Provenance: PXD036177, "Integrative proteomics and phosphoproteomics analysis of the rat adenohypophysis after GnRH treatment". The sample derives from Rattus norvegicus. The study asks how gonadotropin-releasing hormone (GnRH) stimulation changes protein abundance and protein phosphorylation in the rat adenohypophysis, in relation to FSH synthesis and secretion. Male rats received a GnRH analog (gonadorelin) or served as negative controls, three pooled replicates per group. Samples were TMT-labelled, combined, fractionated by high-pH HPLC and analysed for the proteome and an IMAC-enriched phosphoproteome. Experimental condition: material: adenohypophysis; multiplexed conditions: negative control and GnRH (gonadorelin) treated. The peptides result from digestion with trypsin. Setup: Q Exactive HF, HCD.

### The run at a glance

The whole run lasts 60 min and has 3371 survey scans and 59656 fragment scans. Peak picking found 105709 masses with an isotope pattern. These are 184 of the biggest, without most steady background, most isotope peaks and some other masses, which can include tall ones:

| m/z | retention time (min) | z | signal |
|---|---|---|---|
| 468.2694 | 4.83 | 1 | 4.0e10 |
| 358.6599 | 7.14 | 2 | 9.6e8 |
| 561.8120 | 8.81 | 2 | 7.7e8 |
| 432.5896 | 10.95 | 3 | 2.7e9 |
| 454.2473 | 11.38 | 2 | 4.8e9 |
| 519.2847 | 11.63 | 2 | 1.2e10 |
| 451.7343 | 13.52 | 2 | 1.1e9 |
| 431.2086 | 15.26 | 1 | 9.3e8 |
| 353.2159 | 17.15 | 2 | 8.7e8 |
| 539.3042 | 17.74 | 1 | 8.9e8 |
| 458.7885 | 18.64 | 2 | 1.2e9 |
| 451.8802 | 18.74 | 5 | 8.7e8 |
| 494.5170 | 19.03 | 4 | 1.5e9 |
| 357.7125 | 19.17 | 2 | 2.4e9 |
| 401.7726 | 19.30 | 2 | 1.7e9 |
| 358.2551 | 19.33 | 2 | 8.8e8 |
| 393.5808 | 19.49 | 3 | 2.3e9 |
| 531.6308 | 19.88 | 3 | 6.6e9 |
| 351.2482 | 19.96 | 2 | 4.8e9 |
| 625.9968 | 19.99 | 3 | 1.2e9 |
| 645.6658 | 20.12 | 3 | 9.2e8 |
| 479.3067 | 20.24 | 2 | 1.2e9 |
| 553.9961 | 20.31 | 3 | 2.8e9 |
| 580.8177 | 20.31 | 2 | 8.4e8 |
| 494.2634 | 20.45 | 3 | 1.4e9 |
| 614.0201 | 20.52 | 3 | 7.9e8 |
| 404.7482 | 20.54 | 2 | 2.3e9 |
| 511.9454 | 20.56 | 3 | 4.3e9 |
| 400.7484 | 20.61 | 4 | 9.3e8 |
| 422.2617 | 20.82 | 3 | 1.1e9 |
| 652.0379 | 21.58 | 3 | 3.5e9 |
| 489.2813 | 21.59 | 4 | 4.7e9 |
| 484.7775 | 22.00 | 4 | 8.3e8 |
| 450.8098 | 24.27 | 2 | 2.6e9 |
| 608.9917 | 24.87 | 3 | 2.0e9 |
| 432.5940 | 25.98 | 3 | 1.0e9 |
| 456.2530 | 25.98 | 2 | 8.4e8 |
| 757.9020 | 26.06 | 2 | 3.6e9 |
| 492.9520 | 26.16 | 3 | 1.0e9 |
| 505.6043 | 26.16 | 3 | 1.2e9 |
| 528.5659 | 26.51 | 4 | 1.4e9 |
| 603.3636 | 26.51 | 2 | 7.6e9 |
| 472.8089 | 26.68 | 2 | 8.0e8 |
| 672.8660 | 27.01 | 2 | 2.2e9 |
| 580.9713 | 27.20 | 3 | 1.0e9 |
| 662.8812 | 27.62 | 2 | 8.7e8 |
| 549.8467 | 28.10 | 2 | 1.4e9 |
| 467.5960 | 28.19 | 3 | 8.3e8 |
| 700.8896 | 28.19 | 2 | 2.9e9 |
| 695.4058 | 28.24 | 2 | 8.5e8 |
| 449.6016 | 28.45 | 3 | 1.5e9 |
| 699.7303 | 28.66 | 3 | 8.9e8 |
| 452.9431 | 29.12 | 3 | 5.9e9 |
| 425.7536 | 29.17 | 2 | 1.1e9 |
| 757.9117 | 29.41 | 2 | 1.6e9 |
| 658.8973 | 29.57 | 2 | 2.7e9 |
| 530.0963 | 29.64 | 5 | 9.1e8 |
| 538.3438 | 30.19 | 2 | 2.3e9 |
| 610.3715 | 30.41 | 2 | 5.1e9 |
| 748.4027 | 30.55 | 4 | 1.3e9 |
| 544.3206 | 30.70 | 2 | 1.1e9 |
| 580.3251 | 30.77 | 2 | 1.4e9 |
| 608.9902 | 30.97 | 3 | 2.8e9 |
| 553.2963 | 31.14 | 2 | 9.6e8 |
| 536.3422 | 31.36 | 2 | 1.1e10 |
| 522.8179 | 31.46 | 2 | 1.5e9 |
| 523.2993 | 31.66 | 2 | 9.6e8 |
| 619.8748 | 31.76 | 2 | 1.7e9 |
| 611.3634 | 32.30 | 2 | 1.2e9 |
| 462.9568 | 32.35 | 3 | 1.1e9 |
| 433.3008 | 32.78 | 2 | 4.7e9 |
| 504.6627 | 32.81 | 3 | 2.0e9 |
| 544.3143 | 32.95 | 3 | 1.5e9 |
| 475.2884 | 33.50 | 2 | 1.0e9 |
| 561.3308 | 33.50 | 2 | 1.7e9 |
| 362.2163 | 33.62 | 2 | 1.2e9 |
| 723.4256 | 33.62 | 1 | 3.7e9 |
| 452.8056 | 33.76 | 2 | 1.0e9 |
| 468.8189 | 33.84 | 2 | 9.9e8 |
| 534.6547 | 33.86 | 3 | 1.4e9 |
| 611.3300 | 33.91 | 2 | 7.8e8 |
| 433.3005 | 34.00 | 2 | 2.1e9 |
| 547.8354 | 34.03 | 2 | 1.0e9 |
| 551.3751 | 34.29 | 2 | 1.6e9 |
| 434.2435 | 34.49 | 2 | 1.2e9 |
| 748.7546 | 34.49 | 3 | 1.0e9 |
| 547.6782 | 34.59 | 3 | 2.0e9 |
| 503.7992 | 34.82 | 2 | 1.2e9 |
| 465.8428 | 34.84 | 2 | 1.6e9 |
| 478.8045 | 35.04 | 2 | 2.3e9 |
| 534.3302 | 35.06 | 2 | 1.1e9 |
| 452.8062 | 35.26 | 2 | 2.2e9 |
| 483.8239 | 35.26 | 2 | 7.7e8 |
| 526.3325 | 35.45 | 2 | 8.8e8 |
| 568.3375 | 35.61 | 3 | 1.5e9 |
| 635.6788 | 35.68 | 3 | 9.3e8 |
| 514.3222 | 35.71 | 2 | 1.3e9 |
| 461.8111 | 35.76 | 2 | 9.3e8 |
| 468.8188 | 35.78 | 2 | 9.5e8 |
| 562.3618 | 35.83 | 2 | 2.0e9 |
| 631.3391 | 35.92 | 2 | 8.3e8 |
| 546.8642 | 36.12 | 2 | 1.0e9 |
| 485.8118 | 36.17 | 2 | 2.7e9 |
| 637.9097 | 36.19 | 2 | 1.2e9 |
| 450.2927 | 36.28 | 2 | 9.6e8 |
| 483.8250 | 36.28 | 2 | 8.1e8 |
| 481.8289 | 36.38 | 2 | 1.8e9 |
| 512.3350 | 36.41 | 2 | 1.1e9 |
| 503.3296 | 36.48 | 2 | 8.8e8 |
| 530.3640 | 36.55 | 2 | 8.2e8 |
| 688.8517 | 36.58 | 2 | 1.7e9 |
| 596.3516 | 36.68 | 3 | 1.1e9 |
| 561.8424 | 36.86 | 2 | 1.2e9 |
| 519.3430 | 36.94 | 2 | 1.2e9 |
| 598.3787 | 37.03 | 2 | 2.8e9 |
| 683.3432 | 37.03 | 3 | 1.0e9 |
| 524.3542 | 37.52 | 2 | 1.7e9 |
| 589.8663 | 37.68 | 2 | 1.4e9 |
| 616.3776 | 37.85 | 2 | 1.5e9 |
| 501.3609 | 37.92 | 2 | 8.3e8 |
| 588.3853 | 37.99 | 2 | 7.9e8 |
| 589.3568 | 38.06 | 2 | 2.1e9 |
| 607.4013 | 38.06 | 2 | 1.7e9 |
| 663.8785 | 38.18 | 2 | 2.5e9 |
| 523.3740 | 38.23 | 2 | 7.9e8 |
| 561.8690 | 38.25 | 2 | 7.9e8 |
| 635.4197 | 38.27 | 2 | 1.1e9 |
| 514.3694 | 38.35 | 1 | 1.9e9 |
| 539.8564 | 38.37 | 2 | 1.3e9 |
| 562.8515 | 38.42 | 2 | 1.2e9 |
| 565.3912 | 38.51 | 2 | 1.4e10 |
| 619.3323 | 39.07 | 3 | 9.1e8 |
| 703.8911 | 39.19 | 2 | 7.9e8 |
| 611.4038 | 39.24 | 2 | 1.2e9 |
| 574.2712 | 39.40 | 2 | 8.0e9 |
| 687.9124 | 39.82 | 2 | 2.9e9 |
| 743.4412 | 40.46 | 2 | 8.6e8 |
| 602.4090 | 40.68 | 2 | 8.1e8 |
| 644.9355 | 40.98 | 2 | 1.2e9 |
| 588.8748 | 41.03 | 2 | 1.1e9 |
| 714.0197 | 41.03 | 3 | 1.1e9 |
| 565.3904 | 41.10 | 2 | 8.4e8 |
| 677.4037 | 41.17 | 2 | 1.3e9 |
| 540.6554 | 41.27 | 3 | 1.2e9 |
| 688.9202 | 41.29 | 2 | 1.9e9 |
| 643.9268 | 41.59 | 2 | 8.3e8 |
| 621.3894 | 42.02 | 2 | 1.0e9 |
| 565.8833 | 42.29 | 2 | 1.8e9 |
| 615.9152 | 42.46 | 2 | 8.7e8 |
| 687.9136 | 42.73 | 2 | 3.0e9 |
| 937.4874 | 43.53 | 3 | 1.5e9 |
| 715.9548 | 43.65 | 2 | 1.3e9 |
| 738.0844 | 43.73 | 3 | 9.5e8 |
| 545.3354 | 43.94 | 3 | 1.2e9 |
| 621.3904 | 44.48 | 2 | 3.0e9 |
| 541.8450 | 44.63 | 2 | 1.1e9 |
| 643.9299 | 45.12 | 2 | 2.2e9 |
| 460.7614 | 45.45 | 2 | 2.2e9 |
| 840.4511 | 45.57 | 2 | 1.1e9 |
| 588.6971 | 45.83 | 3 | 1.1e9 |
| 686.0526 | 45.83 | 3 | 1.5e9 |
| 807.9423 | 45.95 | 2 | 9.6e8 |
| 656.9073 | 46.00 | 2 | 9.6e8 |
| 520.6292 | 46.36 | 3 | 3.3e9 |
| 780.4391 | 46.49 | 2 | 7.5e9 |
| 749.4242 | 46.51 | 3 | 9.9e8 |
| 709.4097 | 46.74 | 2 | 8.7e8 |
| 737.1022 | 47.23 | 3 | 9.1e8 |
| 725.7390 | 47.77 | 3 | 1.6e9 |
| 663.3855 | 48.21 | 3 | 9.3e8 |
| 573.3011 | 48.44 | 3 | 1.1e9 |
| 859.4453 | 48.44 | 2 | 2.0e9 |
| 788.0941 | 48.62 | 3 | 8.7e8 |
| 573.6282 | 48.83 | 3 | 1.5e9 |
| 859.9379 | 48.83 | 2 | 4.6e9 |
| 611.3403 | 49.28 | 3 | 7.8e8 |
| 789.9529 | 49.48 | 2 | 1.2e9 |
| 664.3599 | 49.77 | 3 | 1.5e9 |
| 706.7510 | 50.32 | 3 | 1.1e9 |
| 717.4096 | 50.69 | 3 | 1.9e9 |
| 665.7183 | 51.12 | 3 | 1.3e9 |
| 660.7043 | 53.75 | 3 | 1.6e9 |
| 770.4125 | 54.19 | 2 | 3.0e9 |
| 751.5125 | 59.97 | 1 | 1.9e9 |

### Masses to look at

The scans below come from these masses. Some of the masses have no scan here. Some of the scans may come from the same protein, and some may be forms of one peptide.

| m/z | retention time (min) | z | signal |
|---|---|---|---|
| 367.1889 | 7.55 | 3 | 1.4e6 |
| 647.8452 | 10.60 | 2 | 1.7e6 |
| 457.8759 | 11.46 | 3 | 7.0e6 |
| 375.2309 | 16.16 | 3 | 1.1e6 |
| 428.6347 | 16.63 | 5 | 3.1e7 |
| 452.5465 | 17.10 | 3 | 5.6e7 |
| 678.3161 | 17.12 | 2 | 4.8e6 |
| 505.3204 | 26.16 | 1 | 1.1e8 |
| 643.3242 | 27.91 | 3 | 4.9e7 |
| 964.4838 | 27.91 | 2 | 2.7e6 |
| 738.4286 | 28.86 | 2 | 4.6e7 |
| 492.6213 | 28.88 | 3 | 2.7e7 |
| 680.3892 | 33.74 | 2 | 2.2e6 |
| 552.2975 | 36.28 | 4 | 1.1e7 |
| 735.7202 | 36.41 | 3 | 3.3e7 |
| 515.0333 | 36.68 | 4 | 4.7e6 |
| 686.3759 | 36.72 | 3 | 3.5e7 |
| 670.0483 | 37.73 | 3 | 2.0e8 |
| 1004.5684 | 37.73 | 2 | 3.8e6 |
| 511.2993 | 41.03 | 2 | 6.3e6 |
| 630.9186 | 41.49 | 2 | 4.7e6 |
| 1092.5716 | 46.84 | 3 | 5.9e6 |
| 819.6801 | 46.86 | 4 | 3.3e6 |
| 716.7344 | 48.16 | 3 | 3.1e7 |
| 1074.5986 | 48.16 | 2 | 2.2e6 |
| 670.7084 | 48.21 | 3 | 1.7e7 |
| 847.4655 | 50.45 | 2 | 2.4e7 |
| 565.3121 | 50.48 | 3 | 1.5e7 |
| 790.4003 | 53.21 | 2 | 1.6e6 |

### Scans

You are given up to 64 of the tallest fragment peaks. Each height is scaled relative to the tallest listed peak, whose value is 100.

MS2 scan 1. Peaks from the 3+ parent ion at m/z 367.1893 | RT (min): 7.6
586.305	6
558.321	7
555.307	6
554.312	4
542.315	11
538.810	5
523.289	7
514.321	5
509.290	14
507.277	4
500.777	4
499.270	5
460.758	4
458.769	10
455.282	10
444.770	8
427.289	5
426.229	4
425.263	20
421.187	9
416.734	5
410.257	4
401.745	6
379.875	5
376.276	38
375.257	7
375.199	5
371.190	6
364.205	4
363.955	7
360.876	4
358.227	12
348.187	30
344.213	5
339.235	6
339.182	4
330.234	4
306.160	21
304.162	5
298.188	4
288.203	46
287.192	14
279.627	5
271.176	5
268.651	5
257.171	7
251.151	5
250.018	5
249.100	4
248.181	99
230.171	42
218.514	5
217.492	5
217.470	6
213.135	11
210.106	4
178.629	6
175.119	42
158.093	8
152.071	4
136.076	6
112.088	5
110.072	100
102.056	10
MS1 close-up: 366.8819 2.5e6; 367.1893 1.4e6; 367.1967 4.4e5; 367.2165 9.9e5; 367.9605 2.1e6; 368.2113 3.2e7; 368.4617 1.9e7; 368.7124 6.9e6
Matches:
1. [TMT6plex]-GPASHDMR (99%)
Source protein: a variant or close relative of Cleavage stimulation factor subunit 2 (Cstf2, A0A8J8XR33)
Fragment assignments: y1+ at 175.119, y2+ at 306.160, y3+ at 421.187, y4++ at 279.627, b1+ at 287.192, b3+ at 455.282, b4+ at 542.315, y1-NH3+ at 158.093, a3+ at 427.289, a4+ at 514.321, imm H at 110.072, imm R-NH3 at 112.088, tag ion at 230.171

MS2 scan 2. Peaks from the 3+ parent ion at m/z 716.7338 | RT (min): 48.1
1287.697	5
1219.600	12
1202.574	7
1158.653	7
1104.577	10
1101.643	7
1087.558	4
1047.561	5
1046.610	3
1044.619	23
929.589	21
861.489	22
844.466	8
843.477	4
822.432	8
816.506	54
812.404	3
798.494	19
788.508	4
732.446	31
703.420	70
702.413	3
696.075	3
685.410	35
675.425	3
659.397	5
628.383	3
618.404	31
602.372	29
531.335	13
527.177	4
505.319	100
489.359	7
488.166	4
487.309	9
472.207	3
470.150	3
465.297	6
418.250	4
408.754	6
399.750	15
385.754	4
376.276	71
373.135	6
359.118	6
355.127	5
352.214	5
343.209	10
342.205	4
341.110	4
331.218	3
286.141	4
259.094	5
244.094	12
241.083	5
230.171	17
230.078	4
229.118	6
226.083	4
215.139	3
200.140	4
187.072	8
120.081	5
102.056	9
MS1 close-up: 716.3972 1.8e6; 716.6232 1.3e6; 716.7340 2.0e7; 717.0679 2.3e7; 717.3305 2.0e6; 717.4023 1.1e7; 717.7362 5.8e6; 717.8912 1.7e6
Matches:
1. [TMT6plex]-TSLATILDGGEENLEK[TMT6plex] (99%)
Source protein: Negative elongation factor complex member C/D (Nelfcd, A0A8I6B5Y3)
Fragment assignments: y1+ at 376.276, y2+ at 505.319, y3+ at 618.404, y4+ at 732.446, y5+ at 861.489, y7+ at 1047.561, y8+ at 1104.577, y9+ at 1219.600, b1+ at 331.218, b2+ at 418.250, b3+ at 531.335, b4+ at 602.372, b5+ at 703.420, b6+ at 816.506, b7+ at 929.589, b8+ at 1044.619, b9+ at 1101.643, b10+ at 1158.653, b11+ at 1287.697, y2-H2O+ at 487.309, y5-H2O+ at 843.477, y5-NH3+ at 844.466, y8-NH3+ at 1087.558, y9-NH3+ at 1202.574, b5-H2O+ at 685.410, b6-H2O+ at 798.494, a5+ at 675.425, a6+ at 788.508, internal-GE at 187.072, internal-TI at 215.139, internal-EN-H2O at 226.083, internal-LD at 229.118, internal-DGG at 230.078, internal-EE-H2O at 241.083, internal-EN at 244.094, internal-EE at 259.094, internal-LDG at 286.141, internal-ILD at 342.205, internal-EEN-H2O at 355.127, internal-DGGE at 359.118, internal-EEN at 373.135, imm E at 102.056, tag ion at 230.171

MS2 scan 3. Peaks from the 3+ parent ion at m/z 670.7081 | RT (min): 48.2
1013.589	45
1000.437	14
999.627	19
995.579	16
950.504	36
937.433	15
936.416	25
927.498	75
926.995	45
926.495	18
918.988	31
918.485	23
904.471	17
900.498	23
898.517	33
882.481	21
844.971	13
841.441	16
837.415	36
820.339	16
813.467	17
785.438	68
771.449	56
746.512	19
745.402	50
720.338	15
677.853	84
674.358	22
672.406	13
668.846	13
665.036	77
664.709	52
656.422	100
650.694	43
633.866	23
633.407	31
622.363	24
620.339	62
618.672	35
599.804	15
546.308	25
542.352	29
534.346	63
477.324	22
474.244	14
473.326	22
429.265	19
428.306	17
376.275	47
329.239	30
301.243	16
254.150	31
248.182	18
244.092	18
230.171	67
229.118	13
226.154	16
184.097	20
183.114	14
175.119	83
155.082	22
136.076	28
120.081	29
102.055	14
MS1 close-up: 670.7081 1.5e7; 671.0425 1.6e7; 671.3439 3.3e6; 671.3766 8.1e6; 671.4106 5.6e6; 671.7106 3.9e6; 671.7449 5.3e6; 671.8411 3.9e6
Matches:
1. [TMT6plex]-VVLDDK[TMT6plex]DYFLFR plus a sodium ion in place of a proton (+21.982 Da), site not determined (90%)
Source protein: 10 kDa heat shock protein, mitochondrial (Hspe1, P26772)
Fragment assignments: y1+ at 175.119, y5+ at 745.402, y7++ at 620.339, y8++ at 677.853, y11++ at 841.441, b1+ at 329.239, b2+ at 428.306, b4+ at 656.422, b5+ at 771.449, b10++ at 844.971, y8-H2O++ at 668.846, a1+ at 301.243, parent-H2O+++ at 664.709, parent-NH3+++ at 665.036, imm F at 120.081, imm Y at 136.076, tag ion at 230.171

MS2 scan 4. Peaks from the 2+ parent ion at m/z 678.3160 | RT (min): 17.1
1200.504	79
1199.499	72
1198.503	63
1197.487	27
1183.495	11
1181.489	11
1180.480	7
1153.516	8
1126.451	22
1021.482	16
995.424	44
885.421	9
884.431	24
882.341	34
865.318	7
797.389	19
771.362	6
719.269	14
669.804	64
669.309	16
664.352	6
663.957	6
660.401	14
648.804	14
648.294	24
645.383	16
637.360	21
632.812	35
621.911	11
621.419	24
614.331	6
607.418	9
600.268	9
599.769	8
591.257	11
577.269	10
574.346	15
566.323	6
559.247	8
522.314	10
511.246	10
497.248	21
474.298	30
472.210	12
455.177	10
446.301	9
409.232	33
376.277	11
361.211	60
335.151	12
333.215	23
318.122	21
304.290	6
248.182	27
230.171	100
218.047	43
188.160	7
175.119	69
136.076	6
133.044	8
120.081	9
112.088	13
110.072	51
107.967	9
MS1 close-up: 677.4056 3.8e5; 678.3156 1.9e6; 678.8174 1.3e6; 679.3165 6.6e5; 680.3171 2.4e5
Matches:
1. [TMT6plex]-MIYC[Carbamidomethyl]SHC[Carbamidomethyl]R (99%)
Source protein: Glypican 4 (Gpc4, Q642B0)
Fragment assignments: y1+ at 175.119, y2+ at 335.151, y3+ at 472.210, y4+ at 559.247, y5+ at 719.269, y6+ at 882.341, y7+ at 995.424, b1+ at 361.211, b2+ at 474.298, b3+ at 637.360, b4+ at 797.389, b5+ at 884.431, b6+ at 1021.482, b6++ at 511.246, b7++ at 591.257, y2-NH3+ at 318.122, y3-NH3+ at 455.177, y6-NH3+ at 865.318, a1+ at 333.215, a2+ at 446.301, parent-H2O++ at 669.309, parent-NH3++ at 669.804, imm H at 110.072, imm R-NH3 at 112.088, imm C(cam) at 133.044, imm Y at 136.076, tag ion at 230.171

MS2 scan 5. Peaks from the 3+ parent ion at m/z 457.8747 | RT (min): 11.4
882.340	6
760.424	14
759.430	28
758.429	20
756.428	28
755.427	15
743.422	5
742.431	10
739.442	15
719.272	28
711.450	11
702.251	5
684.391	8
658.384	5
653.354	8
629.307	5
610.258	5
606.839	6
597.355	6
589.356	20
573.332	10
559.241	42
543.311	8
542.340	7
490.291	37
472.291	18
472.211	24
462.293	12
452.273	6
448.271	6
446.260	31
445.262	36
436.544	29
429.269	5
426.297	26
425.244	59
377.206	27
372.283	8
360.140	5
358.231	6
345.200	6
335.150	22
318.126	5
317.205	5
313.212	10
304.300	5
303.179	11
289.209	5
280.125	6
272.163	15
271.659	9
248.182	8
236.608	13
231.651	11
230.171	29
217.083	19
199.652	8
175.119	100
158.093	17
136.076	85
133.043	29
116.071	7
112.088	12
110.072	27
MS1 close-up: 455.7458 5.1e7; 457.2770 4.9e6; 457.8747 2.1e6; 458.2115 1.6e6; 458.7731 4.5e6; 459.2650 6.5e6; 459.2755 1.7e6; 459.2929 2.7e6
Against scan 4, this peptide measures about 15.98 Da heavier. Recurring here: that scan's y1+, y2+, y3+, y4+, y5+ and y6+. Moved by the same mass: scan 4's b1+ to 377.206, b2+ to 490.291, b3+ to 653.354.
Matches:
1. [TMT6plex]-M[Oxidation]IYC[Carbamidomethyl]SHC[Carbamidomethyl]R (90%)
Source protein: Glypican 4 (Gpc4, Q642B0)
Fragment assignments: y1+ at 175.119, y2+ at 335.150, y3+ at 472.211, y3++ at 236.608, y4+ at 559.241, y4++ at 280.125, y5+ at 719.272, y5++ at 360.140, y6+ at 882.340, b1+ at 377.206, b2+ at 490.291, b3+ at 653.354, y1-NH3+ at 158.093, y2-NH3+ at 318.126, y5-NH3+ at 702.251, b3-CH4SO+ at 589.356, a2+ at 462.293, parent-CH4SO+++ at 436.544, imm H at 110.072, imm R-NH3 at 112.088, imm C(cam) at 133.043, imm Y at 136.076, tag ion at 230.171

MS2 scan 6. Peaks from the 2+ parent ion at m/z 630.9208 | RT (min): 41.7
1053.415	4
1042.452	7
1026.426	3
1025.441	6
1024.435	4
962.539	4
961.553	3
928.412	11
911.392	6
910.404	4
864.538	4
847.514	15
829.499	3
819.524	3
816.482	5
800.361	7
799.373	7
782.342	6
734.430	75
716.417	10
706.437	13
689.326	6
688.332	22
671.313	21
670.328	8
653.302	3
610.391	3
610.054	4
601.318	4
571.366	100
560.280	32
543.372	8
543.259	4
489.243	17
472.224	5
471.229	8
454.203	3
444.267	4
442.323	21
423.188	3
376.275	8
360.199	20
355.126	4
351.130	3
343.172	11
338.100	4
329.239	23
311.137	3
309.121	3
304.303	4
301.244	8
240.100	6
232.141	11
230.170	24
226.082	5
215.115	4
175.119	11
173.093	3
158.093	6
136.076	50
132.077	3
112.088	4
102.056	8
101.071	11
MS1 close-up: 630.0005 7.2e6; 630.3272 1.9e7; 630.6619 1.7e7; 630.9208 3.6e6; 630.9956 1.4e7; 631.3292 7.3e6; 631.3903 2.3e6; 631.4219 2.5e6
Matches: unidentified

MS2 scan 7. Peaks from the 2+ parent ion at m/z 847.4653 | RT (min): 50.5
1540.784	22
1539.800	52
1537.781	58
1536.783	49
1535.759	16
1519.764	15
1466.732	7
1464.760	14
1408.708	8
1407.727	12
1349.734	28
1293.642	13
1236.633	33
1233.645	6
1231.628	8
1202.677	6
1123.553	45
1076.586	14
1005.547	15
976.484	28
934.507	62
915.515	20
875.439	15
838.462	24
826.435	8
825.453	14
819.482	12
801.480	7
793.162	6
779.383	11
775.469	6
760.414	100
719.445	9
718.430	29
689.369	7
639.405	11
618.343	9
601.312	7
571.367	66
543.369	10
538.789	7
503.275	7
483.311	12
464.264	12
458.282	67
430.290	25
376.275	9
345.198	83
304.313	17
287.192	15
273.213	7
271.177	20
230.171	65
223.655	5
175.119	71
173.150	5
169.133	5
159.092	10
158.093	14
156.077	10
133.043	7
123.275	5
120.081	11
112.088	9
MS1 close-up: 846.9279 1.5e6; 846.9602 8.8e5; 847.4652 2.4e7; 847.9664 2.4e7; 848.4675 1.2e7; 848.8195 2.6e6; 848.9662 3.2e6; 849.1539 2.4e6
Matches:
1. [TMT6plex]-DLLFTDAAC[Carbamidomethyl]GLLR (99%)
Source protein: Inhibitor of carbonic anhydrase (Inhca, A0ABK0LXQ3)
Fragment assignments: y1+ at 175.119, y5+ at 618.343, y6+ at 689.369, y7+ at 760.414, y8+ at 875.439, y9+ at 976.484, y10+ at 1123.553, y12+ at 1349.734, b1+ at 345.198, b2+ at 458.282, b3+ at 571.367, b4+ at 718.430, b5+ at 819.482, b6+ at 934.507, b7+ at 1005.547, b8+ at 1076.586, b9+ at 1236.633, b10+ at 1293.642, y1-NH3+ at 158.093, y2-NH3+ at 271.177, y5-NH3+ at 601.312, b5-H2O+ at 801.480, a2+ at 430.290, a3+ at 543.369, parent-H2O++ at 838.462, imm R-NH3 at 112.088, imm F at 120.081, imm C(cam) at 133.043, tag ion at 230.171

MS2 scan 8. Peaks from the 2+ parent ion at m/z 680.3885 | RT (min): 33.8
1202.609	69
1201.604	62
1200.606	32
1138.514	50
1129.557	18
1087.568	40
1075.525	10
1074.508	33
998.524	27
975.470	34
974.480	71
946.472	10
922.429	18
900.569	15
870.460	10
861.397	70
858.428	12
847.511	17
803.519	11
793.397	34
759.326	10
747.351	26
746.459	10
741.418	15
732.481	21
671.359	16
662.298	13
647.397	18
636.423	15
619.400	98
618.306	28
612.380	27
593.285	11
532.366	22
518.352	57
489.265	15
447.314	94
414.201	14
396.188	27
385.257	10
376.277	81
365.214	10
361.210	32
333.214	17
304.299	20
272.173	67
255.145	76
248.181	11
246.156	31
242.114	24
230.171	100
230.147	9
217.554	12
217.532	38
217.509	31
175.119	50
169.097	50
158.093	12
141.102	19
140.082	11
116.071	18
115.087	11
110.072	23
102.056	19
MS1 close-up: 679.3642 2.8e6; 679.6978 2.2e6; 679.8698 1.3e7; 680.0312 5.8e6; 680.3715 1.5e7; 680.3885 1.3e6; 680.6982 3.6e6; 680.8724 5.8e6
Matches:
1. [Acetyl]-AQATVTVDGVK[TMT6plex] (90%)
Source protein: Transmembrane protein 176B (Tmem176b, Q925D4)
Fragment assignments: y1+ at 376.277, y3+ at 532.366, y4+ at 647.397, y5+ at 746.459, y6+ at 847.511, b2+ at 242.114, b4+ at 414.201, b4-H2O+ at 396.188, tag ion at 230.171
Further peaks fit a co-eluting peptide: [TMT6plex]-MQEENLIPR, 2+, precursor 679.87. Ions: y1+ at 175.119, y2+ at 272.173, y3+ at 385.257, y5+ at 612.380, b4+ at 747.351, b5+ at 861.397, b6+ at 974.480, y8+ at 998.524, b7+ at 1087.568

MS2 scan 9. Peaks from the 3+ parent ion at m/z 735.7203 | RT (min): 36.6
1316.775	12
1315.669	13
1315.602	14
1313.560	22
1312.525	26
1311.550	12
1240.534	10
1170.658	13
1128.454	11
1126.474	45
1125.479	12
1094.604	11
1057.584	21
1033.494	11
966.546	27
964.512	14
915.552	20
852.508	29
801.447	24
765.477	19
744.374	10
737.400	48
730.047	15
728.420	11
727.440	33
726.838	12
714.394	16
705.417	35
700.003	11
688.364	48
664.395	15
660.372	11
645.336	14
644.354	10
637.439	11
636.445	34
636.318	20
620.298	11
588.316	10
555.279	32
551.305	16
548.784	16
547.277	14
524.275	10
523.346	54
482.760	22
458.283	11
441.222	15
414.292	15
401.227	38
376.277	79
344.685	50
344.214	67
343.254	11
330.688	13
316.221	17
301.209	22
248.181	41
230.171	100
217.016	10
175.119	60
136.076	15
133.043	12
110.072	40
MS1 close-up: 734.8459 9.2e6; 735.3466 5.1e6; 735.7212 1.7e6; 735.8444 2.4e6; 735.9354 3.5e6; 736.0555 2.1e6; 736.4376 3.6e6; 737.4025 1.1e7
Matches:
1. [TMT6plex]-TYGHLYM[Oxidation]QNSELFK[TMT6plex] (99%)
Source protein: Glypican 4 (Gpc4, Q642B0)
Fragment assignments: y1+ at 376.277, y2+ at 523.346, y4+ at 765.477, y5+ at 852.508, y6+ at 966.546, y7+ at 1094.604, b3+ at 551.305, b4+ at 688.364, b4++ at 344.685, b5+ at 801.447, b5++ at 401.227, b6+ at 964.512, b6++ at 482.760, b7-H2O++ at 547.277, a4+ at 660.372, parent-NH3+++ at 730.047, imm H at 110.072, imm Y at 136.076, tag ion at 230.171

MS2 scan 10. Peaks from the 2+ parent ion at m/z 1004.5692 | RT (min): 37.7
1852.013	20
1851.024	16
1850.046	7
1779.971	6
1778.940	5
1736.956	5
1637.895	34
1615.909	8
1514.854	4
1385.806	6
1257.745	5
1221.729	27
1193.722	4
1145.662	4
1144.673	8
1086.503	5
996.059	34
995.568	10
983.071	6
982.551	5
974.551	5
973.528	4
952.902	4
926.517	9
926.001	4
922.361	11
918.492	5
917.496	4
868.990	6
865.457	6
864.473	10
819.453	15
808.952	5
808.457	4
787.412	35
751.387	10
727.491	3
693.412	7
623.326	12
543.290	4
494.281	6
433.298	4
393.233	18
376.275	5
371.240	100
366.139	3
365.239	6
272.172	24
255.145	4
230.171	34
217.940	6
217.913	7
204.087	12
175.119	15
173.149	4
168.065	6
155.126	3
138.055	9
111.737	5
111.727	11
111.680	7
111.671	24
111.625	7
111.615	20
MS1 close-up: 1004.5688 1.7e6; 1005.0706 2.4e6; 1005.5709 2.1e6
Matches:
1. [TMT6plex]-YTEQLK[TMT6plex]PFGDVPR (99%)
Source protein: Glypican 4 (Gpc4, Q642B0)
Fragment assignments: y1+ at 175.119, y2+ at 272.172, y3+ at 371.240, y5+ at 543.290, y7+ at 787.412, y8+ at 1144.673, y9+ at 1257.745, y10+ at 1385.806, y10++ at 693.412, y11+ at 1514.854, y12+ at 1615.909, y12++ at 808.457, b1+ at 393.233, b2+ at 494.281, b3+ at 623.326, b4+ at 751.387, b5+ at 864.473, b6+ at 1221.729, b10+ at 1637.895, b10++ at 819.453, b11+ at 1736.956, b11++ at 868.990, y2-NH3+ at 255.145, a1+ at 365.239, parent-H2O++ at 995.568, parent-NH3++ at 996.059, tag ion at 230.171, y12++ isotope at 808.952

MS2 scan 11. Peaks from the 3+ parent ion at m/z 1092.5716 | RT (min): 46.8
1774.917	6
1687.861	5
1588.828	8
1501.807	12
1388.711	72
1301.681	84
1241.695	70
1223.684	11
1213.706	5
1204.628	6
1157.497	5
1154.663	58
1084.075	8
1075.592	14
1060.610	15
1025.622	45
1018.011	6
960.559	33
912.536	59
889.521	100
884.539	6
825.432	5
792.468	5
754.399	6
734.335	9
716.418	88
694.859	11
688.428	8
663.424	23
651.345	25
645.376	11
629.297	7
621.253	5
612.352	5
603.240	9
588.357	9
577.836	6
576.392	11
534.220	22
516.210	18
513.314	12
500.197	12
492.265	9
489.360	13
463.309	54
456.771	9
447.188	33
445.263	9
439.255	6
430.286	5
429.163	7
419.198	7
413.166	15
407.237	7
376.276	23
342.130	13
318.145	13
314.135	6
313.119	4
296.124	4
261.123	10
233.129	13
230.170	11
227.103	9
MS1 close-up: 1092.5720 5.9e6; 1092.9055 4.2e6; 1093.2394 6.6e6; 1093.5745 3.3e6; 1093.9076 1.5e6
Matches:
1. [TMT6plex]-SLGTGAPVIESPYGESISPEDAPESISK[TMT6plex] (99%)
Source protein: Cleavage stimulation factor subunit 2 (Cstf2, A0A8J8XR33)
Fragment assignments: y1+ at 376.276, y2+ at 463.309, y3+ at 576.392, y4+ at 663.424, y5+ at 792.468, y6+ at 889.521, y6++ at 445.263, y7+ at 960.559, y8+ at 1075.592, y9+ at 1204.628, y10+ at 1301.681, y10++ at 651.345, y11+ at 1388.711, y11++ at 694.859, y13+ at 1588.828, y17++ at 1018.011, b2+ at 430.286, b4+ at 588.357, b5+ at 645.376, b6+ at 716.418, b8+ at 912.536, b9+ at 1025.622, b10+ at 1154.663, b11+ at 1241.695, b13+ at 1501.807, b16+ at 1774.917, b11-H2O+ at 1223.684, a8+ at 884.539, a11+ at 1213.706, internal-PE at 227.103, internal-PY-CO at 233.129, internal-PY at 261.123, internal-ESP-H2O at 296.124, internal-ESP at 314.135, internal-PYG at 318.145, internal-PED at 342.130, internal-PEDA at 413.166, internal-SPED at 429.163, internal-PVIE at 439.255, internal-PYGE at 447.188, internal-PYGES at 534.220, tag ion at 230.170

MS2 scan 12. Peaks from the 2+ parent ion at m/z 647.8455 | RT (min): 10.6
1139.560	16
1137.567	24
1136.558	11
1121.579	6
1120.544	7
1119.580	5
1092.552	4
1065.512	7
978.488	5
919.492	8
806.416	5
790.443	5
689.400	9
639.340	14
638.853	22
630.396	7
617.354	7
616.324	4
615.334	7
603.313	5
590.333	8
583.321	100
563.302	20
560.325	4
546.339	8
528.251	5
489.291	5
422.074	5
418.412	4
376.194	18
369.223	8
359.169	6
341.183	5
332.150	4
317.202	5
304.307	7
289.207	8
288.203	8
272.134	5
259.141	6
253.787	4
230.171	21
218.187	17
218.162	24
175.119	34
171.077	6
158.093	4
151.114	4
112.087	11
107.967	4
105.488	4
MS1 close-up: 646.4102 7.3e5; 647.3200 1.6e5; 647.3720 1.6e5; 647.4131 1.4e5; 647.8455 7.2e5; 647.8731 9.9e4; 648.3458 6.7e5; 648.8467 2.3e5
Matches:
1. [TMT6plex]-STATVTESNR (99%)
Source protein: non-specific serine/threonine protein kinase (Mast4, A0ABK0M1X8)
Fragment assignments: y1+ at 175.119, y3+ at 376.194, y9+ at 978.488, b1+ at 317.202, b3+ at 489.291, b4+ at 590.333, b5+ at 689.400, b6+ at 790.443, b7+ at 919.492, y1-NH3+ at 158.093, y2-NH3+ at 272.134, y3-NH3+ at 359.169, a1+ at 289.207, parent-NH3++ at 639.340, imm R-NH3 at 112.087, tag ion at 230.171

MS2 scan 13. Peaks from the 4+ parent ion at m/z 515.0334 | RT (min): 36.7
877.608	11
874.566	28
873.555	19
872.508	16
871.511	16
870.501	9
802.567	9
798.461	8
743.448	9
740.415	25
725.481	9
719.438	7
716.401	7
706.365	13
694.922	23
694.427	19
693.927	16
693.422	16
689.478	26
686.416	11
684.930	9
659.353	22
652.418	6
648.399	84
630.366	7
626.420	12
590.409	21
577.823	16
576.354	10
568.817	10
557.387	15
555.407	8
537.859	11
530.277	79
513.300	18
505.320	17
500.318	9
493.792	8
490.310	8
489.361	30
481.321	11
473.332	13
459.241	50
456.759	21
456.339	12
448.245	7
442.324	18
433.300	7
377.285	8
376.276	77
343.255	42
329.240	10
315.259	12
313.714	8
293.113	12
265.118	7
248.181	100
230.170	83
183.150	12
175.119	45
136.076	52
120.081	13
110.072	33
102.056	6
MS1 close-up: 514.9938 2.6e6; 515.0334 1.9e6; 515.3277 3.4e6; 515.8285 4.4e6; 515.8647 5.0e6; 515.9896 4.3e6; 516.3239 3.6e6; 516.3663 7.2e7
Matches:
1. [TMT6plex]-NDAPLYEINGDHLK[TMT6plex] (99%)
Source protein: Glypican 4 (Gpc4, Q642B0)
Fragment assignments: y1+ at 376.276, y2+ at 489.361, y3+ at 626.420, y3++ at 313.714, y5+ at 798.461, y6++ at 456.759, y7++ at 513.300, y8++ at 577.823, y9++ at 659.353, b2+ at 459.241, b3+ at 530.277, b5+ at 740.415, y6-NH3++ at 448.245, y8-H2O++ at 568.817, imm E at 102.056, imm H at 110.072, imm Y at 136.076, tag ion at 230.170

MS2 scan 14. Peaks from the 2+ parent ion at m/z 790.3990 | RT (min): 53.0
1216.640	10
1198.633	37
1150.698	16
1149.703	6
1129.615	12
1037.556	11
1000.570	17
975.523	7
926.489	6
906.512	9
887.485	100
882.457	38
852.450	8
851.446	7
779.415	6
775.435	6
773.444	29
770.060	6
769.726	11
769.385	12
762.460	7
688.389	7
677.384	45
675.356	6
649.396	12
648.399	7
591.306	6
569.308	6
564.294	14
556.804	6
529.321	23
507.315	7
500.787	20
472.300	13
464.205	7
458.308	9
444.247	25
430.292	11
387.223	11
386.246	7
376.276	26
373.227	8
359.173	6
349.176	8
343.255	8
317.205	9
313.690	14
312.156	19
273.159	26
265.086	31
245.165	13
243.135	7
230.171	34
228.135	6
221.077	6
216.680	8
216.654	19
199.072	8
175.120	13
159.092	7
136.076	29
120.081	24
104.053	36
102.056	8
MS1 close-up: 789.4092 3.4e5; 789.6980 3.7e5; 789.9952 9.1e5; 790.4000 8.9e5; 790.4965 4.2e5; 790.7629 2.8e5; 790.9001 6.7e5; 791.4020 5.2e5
Matches:
1. [TMT6plex]-LEGPFNIESVMD (99%)
Source protein: Glypican 4 (Gpc4, Q642B0)
Fragment assignments: y2+ at 265.086, b1+ at 343.255, b2+ at 472.300, b3+ at 529.321, b5+ at 773.444, b6+ at 887.485, b7+ at 1000.570, b8+ at 1129.615, b9+ at 1216.640, b9-H2O+ at 1198.633, internal-PFN at 359.173, imm E at 102.056, imm M at 104.053, imm F at 120.081, tag ion at 230.171

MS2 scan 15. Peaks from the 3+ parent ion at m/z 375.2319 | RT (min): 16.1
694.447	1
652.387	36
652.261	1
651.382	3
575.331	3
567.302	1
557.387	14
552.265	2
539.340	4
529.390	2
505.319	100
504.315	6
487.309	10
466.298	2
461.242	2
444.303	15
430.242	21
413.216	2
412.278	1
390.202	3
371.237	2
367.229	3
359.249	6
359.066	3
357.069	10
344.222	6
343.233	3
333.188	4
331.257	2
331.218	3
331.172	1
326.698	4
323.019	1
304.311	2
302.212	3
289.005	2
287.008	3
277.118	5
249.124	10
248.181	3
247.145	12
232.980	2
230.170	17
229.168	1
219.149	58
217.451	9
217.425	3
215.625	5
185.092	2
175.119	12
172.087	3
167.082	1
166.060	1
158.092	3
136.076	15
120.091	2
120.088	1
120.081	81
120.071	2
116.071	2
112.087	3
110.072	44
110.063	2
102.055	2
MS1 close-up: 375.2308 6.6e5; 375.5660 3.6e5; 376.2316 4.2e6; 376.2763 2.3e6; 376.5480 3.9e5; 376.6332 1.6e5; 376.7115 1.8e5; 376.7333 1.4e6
Matches:
1. [TMT6plex]-TIIHPSAR (99%)
Source protein: non-specific serine/threonine protein kinase (Mast4, A0ABK0M1X8)
Fragment assignments: y1+ at 175.119, y3+ at 333.188, y4+ at 430.242, y4++ at 215.625, y5+ at 567.302, b1+ at 331.218, b2+ at 444.303, b3+ at 557.387, b4+ at 694.447, y1-NH3+ at 158.092, y4-NH3+ at 413.216, a3+ at 529.390, imm H at 110.072, imm R-NH3 at 112.087, tag ion at 230.170

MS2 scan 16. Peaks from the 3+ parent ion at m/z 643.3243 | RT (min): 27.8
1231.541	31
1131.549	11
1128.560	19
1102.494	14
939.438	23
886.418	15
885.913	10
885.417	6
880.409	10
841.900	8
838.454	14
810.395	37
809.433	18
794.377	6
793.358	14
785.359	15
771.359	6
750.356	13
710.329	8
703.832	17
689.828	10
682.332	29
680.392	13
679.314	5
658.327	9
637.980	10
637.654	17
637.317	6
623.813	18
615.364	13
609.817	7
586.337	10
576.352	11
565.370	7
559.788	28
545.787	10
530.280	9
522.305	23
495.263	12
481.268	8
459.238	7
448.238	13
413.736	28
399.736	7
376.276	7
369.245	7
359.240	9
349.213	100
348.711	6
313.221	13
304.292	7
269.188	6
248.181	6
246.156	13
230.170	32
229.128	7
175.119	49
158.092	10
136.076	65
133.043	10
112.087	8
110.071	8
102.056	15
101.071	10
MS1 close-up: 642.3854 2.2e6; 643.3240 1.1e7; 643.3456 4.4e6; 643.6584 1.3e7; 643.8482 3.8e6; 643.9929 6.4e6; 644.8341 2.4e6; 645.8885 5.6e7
Matches:
1. [TMT6plex]-RPVDEYEQC[Carbamidomethyl]YLAR (99%)
Source protein: Inhibitor of carbonic anhydrase (Inhca, A0ABK0LXQ3)
Fragment assignments: y1+ at 175.119, y2+ at 246.156, y3+ at 359.240, y4+ at 522.305, y5+ at 682.332, y6+ at 810.395, y7+ at 939.438, y8+ at 1102.494, y9+ at 1231.541, b4++ at 349.213, b5++ at 413.736, b6++ at 495.263, b7++ at 559.788, b8++ at 623.813, b9++ at 703.832, b10++ at 785.359, b11++ at 841.900, y1-NH3+ at 158.092, y2-NH3+ at 229.128, y6-NH3+ at 793.358, b3-NH3+ at 565.370, b4-NH3+ at 680.392, b5-NH3+ at 809.433, parent-H2O+++ at 637.317, parent-NH3+++ at 637.654, imm Q at 101.071, imm E at 102.056, imm R-NH3 at 112.087, imm C(cam) at 133.043, imm Y at 136.076, tag ion at 230.170

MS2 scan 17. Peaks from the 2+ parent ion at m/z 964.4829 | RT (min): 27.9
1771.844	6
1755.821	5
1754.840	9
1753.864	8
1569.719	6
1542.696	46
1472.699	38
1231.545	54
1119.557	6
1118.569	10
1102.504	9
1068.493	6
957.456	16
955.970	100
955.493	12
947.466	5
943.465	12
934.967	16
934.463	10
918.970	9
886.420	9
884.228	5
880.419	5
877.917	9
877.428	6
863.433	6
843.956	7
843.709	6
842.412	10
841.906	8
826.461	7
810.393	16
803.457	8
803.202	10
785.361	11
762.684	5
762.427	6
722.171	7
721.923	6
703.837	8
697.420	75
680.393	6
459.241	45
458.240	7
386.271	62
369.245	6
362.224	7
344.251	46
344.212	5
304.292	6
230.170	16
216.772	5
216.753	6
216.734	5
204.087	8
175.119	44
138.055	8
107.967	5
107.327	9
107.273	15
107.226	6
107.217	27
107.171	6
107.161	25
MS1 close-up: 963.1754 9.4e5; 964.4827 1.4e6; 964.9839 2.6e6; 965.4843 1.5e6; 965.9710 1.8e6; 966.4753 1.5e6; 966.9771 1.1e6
Same neutral mass as scan 16, at another charge and at about the same time. Recurring here: that scan's b9++, b10++, b11++, y1+, y6+, y8+ and y9+.
Matches:
1. [TMT6plex]-RPVDEYEQC[Carbamidomethyl]YLAR (99%)
Source protein: Inhibitor of carbonic anhydrase (Inhca, A0ABK0LXQ3)
Fragment assignments: y1+ at 175.119, y6+ at 810.393, y8+ at 1102.504, y9+ at 1231.545, y12+ at 1542.696, b1+ at 386.271, b4+ at 697.420, b5+ at 826.461, b7+ at 1118.569, b9++ at 703.837, b10+ at 1569.719, b10++ at 785.361, b11++ at 841.906, b12+ at 1753.864, b12++ at 877.428, b4-NH3+ at 680.393, parent-NH3++ at 955.970, tag ion at 230.170, b11++ isotope at 842.412

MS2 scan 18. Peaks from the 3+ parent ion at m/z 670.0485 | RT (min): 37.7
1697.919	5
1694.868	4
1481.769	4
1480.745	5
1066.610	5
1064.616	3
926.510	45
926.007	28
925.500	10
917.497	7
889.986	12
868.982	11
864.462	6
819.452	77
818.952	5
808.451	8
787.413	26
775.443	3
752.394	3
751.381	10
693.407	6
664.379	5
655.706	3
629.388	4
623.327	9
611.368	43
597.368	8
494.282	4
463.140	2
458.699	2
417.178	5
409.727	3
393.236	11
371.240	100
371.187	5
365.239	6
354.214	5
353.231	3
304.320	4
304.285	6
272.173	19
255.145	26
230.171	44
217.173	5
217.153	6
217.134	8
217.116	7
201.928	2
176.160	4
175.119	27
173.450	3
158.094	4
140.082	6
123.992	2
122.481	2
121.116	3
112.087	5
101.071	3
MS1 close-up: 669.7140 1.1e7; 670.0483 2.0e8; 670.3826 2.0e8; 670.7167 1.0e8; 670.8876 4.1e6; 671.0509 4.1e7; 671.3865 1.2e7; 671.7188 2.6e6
The same neutral mass as scan 10, in a different charge state and at about the same time. The peaks in common include scan 10's b10++, b11++, y1+, y2+, y3+, y7+, y10++ and y12++.
Matches:
1. [TMT6plex]-YTEQLK[TMT6plex]PFGDVPR (99%)
Source protein: Glypican 4 (Gpc4, Q642B0)
Fragment assignments: y1+ at 175.119, y2+ at 272.173, y3+ at 371.240, y7+ at 787.413, y9++ at 629.388, y10++ at 693.407, y12++ at 808.451, b1+ at 393.236, b2+ at 494.282, b3+ at 623.327, b4+ at 751.381, b5+ at 864.462, b6++ at 611.368, b10++ at 819.452, b11++ at 868.982, b12++ at 917.497, y1-NH3+ at 158.094, y2-NH3+ at 255.145, y3-H2O+ at 353.231, y3-NH3+ at 354.214, a1+ at 365.239, parent-NH3+++ at 664.379, internal-PFGD at 417.178, imm Q at 101.071, imm R-NH3 at 112.087, tag ion at 230.171

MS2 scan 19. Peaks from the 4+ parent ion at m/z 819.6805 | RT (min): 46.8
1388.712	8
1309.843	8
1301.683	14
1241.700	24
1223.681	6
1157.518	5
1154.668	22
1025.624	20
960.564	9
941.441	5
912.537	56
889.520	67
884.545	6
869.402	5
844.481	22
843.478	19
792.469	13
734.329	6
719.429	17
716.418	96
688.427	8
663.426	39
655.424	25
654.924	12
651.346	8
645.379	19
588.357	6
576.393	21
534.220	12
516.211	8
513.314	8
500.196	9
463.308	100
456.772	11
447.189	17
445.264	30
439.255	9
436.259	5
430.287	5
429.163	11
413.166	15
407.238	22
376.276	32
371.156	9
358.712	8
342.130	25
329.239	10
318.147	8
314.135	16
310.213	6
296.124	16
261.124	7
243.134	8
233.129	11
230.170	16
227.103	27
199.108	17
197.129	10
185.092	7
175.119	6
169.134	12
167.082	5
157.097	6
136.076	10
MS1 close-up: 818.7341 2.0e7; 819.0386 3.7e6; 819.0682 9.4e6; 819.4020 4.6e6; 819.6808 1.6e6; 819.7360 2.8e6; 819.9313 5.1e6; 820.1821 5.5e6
The same neutral mass as scan 11, in a different charge state and at about the same time. Shared peaks include that scan's y4+, y5+, y6+, y6++, y7+, y10+, y10++ and y11+.
Matches:
1. [TMT6plex]-SLGTGAPVIESPYGESISPEDAPESISK[TMT6plex] (99%)
Source protein: Cleavage stimulation factor subunit 2 (Cstf2, A0A8J8XR33)
Fragment assignments: y1+ at 376.276, y2+ at 463.308, y3+ at 576.393, y4+ at 663.426, y5+ at 792.469, y6+ at 889.520, y6++ at 445.264, y7+ at 960.564, y10+ at 1301.683, y10++ at 651.346, y11+ at 1388.712, b2+ at 430.287, b4+ at 588.357, b5+ at 645.379, b6+ at 716.418, b8+ at 912.537, b9+ at 1025.624, b10+ at 1154.668, b11+ at 1241.700, y6-H2O++ at 436.259, b11-H2O+ at 1223.681, a8+ at 884.545, internal-SP-CO at 157.097, internal-SP-H2O at 167.082, internal-PV-CO at 169.134, internal-SP at 185.092, internal-PV at 197.129, internal-PE-CO at 199.108, internal-PE at 227.103, internal-PY-CO at 233.129, internal-IE at 243.134, internal-PY at 261.124, internal-ESP-H2O at 296.124, internal-PVI at 310.213, internal-ESP at 314.135, internal-PYG at 318.147, internal-PED at 342.130, internal-PEDA at 413.166, internal-SPED at 429.163, internal-PVIE at 439.255, internal-PYGE at 447.189, internal-PYGES at 534.220, imm Y at 136.076, tag ion at 230.170

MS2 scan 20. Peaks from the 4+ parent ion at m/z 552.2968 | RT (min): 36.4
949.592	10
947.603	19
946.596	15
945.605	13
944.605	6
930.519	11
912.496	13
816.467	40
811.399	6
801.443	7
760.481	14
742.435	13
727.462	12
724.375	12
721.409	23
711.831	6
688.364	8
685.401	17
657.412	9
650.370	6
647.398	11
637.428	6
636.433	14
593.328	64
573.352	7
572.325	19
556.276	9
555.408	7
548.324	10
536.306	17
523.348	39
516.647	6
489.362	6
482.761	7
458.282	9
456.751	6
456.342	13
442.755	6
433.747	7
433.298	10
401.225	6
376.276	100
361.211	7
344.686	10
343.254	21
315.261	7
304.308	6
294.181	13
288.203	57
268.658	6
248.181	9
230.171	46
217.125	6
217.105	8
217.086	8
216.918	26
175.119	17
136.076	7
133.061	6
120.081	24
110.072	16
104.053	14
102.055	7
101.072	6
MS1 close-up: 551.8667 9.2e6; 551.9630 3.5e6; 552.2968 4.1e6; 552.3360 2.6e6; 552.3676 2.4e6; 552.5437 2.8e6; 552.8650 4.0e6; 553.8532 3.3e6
Matches:
1. [TMT6plex]-TYGHLYM[Oxidation]QNSELFK[TMT6plex] as its M+1 isotope (85%)
Source protein: Glypican 4 (Gpc4, Q642B0)
Fragment assignments: y1+ at 376.276, y2+ at 523.348, y3+ at 636.433, b4+ at 688.364, b4++ at 344.686, b5+ at 801.443, b5++ at 401.225, b6++ at 482.761, b7++ at 556.276, b10-H2O++ at 711.831, imm Q at 101.072, imm E at 102.055, imm M at 104.053, imm H at 110.072, imm F at 120.081, imm Y at 136.076, tag ion at 230.171

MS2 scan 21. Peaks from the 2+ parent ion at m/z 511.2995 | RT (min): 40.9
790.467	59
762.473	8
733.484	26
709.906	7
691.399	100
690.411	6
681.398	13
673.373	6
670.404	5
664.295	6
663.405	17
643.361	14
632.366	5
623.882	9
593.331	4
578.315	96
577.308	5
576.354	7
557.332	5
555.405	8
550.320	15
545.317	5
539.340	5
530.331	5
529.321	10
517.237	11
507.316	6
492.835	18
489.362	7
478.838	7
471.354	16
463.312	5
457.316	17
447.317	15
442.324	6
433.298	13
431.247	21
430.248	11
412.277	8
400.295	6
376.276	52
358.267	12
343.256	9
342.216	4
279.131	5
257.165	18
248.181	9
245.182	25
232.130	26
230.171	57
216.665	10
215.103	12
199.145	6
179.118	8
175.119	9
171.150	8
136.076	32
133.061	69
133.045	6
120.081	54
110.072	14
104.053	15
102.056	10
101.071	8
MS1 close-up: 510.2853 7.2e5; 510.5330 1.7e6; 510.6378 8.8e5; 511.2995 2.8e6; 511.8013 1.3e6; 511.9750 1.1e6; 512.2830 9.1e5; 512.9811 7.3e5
Matches:
1. [TMT6plex]-SNFIVVN (98%)
Source protein: Negative elongation factor complex member C/D (Nelfcd, A0A8I6B5Y3)
Fragment assignments: y1+ at 133.061, y2+ at 232.130, b2+ at 431.247, b3+ at 578.315, b4+ at 691.399, b5+ at 790.467, y2-NH3+ at 215.103, a3+ at 550.320, a4+ at 663.405, a5+ at 762.473, internal-VV-CO at 171.150, internal-VV at 199.145, imm F at 120.081, tag ion at 230.171

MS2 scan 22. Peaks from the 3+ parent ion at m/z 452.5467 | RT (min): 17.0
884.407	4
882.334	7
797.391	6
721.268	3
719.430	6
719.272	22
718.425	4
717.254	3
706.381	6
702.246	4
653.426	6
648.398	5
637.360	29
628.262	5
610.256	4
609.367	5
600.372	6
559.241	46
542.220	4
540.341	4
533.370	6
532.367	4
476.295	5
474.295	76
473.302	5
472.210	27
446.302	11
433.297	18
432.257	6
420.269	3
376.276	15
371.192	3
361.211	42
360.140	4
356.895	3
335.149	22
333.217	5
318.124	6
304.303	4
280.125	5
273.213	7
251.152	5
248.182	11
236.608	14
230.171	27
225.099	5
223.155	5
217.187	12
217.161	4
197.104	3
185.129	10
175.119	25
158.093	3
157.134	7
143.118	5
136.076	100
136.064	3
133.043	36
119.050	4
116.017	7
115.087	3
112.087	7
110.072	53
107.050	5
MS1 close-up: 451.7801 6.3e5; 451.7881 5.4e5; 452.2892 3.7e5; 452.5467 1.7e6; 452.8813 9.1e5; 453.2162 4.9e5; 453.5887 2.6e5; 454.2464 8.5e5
Same neutral mass as scan 4, at another charge and at about the same time. Shared peaks include scan 4's b3+, b4+, y1+, y2+, y3+, y4+, y5+ and y6+.
Matches:
1. [TMT6plex]-MIYC[Carbamidomethyl]SHC[Carbamidomethyl]R (99%)
Source protein: Glypican 4 (Gpc4, Q642B0)
Fragment assignments: y1+ at 175.119, y2+ at 335.149, y3+ at 472.210, y3++ at 236.608, y4+ at 559.241, y4++ at 280.125, y5+ at 719.272, y5++ at 360.140, y6+ at 882.334, b1+ at 361.211, b2+ at 474.295, b3+ at 637.360, b4+ at 797.391, y1-NH3+ at 158.093, y2-NH3+ at 318.124, y4-NH3+ at 542.220, y5-NH3+ at 702.246, a1+ at 333.217, a2+ at 446.302, a3+ at 609.367, internal-SH-CO at 197.104, internal-SH at 225.099, imm H at 110.072, imm R-NH3 at 112.087, imm C(cam) at 133.043, imm Y at 136.076, tag ion at 230.171

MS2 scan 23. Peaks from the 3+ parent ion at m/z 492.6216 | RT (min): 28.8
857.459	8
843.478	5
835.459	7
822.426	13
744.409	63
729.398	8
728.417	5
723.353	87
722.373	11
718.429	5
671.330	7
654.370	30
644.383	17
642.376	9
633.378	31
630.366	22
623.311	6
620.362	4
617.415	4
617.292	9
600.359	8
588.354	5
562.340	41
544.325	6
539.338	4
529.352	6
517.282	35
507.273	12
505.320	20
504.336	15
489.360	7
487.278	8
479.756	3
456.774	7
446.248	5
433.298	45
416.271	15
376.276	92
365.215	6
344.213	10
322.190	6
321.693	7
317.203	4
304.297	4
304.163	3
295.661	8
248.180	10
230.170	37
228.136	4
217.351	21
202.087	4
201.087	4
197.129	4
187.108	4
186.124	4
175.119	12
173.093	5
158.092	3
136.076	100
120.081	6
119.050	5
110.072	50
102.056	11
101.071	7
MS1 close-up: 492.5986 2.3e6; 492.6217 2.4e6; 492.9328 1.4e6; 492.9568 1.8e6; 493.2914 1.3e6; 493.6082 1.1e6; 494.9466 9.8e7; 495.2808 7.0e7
Matches:
1. [TMT6plex]-ESAINVAEGK[TMT6plex] (98%)
Source protein: Stomatin-like protein 2, mitochondrial (Stoml2, Q4FZT0)
Fragment assignments: y1+ at 376.276, y2+ at 433.298, y3+ at 562.340, y4+ at 633.378, b2+ at 446.248, b3+ at 517.282, b4+ at 630.366, b5+ at 744.409, b6+ at 843.478, y2-NH3+ at 416.271, y3-H2O+ at 544.325, imm E at 102.056, tag ion at 230.170

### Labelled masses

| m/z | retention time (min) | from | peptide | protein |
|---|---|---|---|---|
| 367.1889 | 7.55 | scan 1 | [TMT6plex]-GPASHDMR | a variant or close relative of Cstf2 |
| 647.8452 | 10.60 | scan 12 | [TMT6plex]-STATVTESNR | Mast4 |
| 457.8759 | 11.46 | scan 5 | [TMT6plex]-M[Oxidation]IYC[Carbamidomethyl]SHC[Carbamidomethyl]R | Gpc4 |
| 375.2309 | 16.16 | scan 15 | [TMT6plex]-TIIHPSAR | Mast4 |
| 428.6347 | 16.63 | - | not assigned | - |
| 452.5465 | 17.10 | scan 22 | [TMT6plex]-MIYC[Carbamidomethyl]SHC[Carbamidomethyl]R | Gpc4 |
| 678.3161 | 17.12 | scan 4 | [TMT6plex]-MIYC[Carbamidomethyl]SHC[Carbamidomethyl]R | Gpc4 |
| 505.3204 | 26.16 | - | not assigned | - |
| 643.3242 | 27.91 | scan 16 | [TMT6plex]-RPVDEYEQC[Carbamidomethyl]YLAR | Inhca |
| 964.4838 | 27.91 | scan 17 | [TMT6plex]-RPVDEYEQC[Carbamidomethyl]YLAR | Inhca |
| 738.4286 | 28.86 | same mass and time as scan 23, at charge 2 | [TMT6plex]-ESAINVAEGK[TMT6plex] | Stoml2 |
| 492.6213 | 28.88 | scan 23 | [TMT6plex]-ESAINVAEGK[TMT6plex] | Stoml2 |
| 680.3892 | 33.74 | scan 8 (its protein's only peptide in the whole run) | [Acetyl]-AQATVTVDGVK[TMT6plex] | Tmem176b (rests on one peptide) |
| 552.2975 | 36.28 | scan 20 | [TMT6plex]-TYGHLYM[Oxidation]QNSELFK[TMT6plex] as its M+1 isotope | Gpc4 |
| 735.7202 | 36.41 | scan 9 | [TMT6plex]-TYGHLYM[Oxidation]QNSELFK[TMT6plex] | Gpc4 |
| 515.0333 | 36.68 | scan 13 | [TMT6plex]-NDAPLYEINGDHLK[TMT6plex] | Gpc4 |
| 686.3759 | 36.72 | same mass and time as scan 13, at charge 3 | [TMT6plex]-NDAPLYEINGDHLK[TMT6plex] | Gpc4 |
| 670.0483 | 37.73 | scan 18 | [TMT6plex]-YTEQLK[TMT6plex]PFGDVPR | Gpc4 |
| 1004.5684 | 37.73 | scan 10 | [TMT6plex]-YTEQLK[TMT6plex]PFGDVPR | Gpc4 |
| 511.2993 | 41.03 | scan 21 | [TMT6plex]-SNFIVVN | Nelfcd |
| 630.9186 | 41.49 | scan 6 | not assigned | - |
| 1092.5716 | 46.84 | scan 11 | [TMT6plex]-SLGTGAPVIESPYGESISPEDAPESISK[TMT6plex] | Cstf2 |
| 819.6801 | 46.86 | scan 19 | [TMT6plex]-SLGTGAPVIESPYGESISPEDAPESISK[TMT6plex] | Cstf2 |
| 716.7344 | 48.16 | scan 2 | [TMT6plex]-TSLATILDGGEENLEK[TMT6plex] | Nelfcd |
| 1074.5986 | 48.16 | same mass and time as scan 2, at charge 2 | [TMT6plex]-TSLATILDGGEENLEK[TMT6plex] | Nelfcd |
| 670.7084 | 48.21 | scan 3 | [TMT6plex]-VVLDDK[TMT6plex]DYFLFR and a sodium ion in place of a proton (+21.982 Da), position not fixed by the fragments | Hspe1 |
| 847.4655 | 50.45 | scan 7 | [TMT6plex]-DLLFTDAAC[Carbamidomethyl]GLLR | Inhca |
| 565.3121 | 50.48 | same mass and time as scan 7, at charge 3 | [TMT6plex]-DLLFTDAAC[Carbamidomethyl]GLLR | Inhca |
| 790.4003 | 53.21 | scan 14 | [TMT6plex]-LEGPFNIESVMD | Gpc4 |

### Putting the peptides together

- Scans 1, 11 and 19: 2 peptides of Cleavage stimulation factor subunit 2 (Cstf2, A0A8J8XR33) or of its close relatives.
- Scans 2 and 21: 2 peptides of Negative elongation factor complex member C/D (Nelfcd, A0A8I6B5Y3). These scans cover residues 208-223 and 585-591 of its 591 residues.
- Scans 4, 5, 9, 10, 13, 14, 18, 20 and 22: 5 peptides of Glypican 4 (Gpc4, Q642B0). These scans cover residues 45-58, 127-140, 193-205, 251-258 and 302-313 of its 557 residues.
- Scans 7, 16 and 17: 2 peptides of Inhibitor of carbonic anhydrase (Inhca, A0ABK0LXQ3). These scans cover residues 360-372 and 419-431 of its 808 residues.
- Scans 12 and 15: 2 peptides of non-specific serine/threonine protein kinase (Mast4, A0ABK0M1X8). These scans cover residues 1934-1951 of its 2654 residues.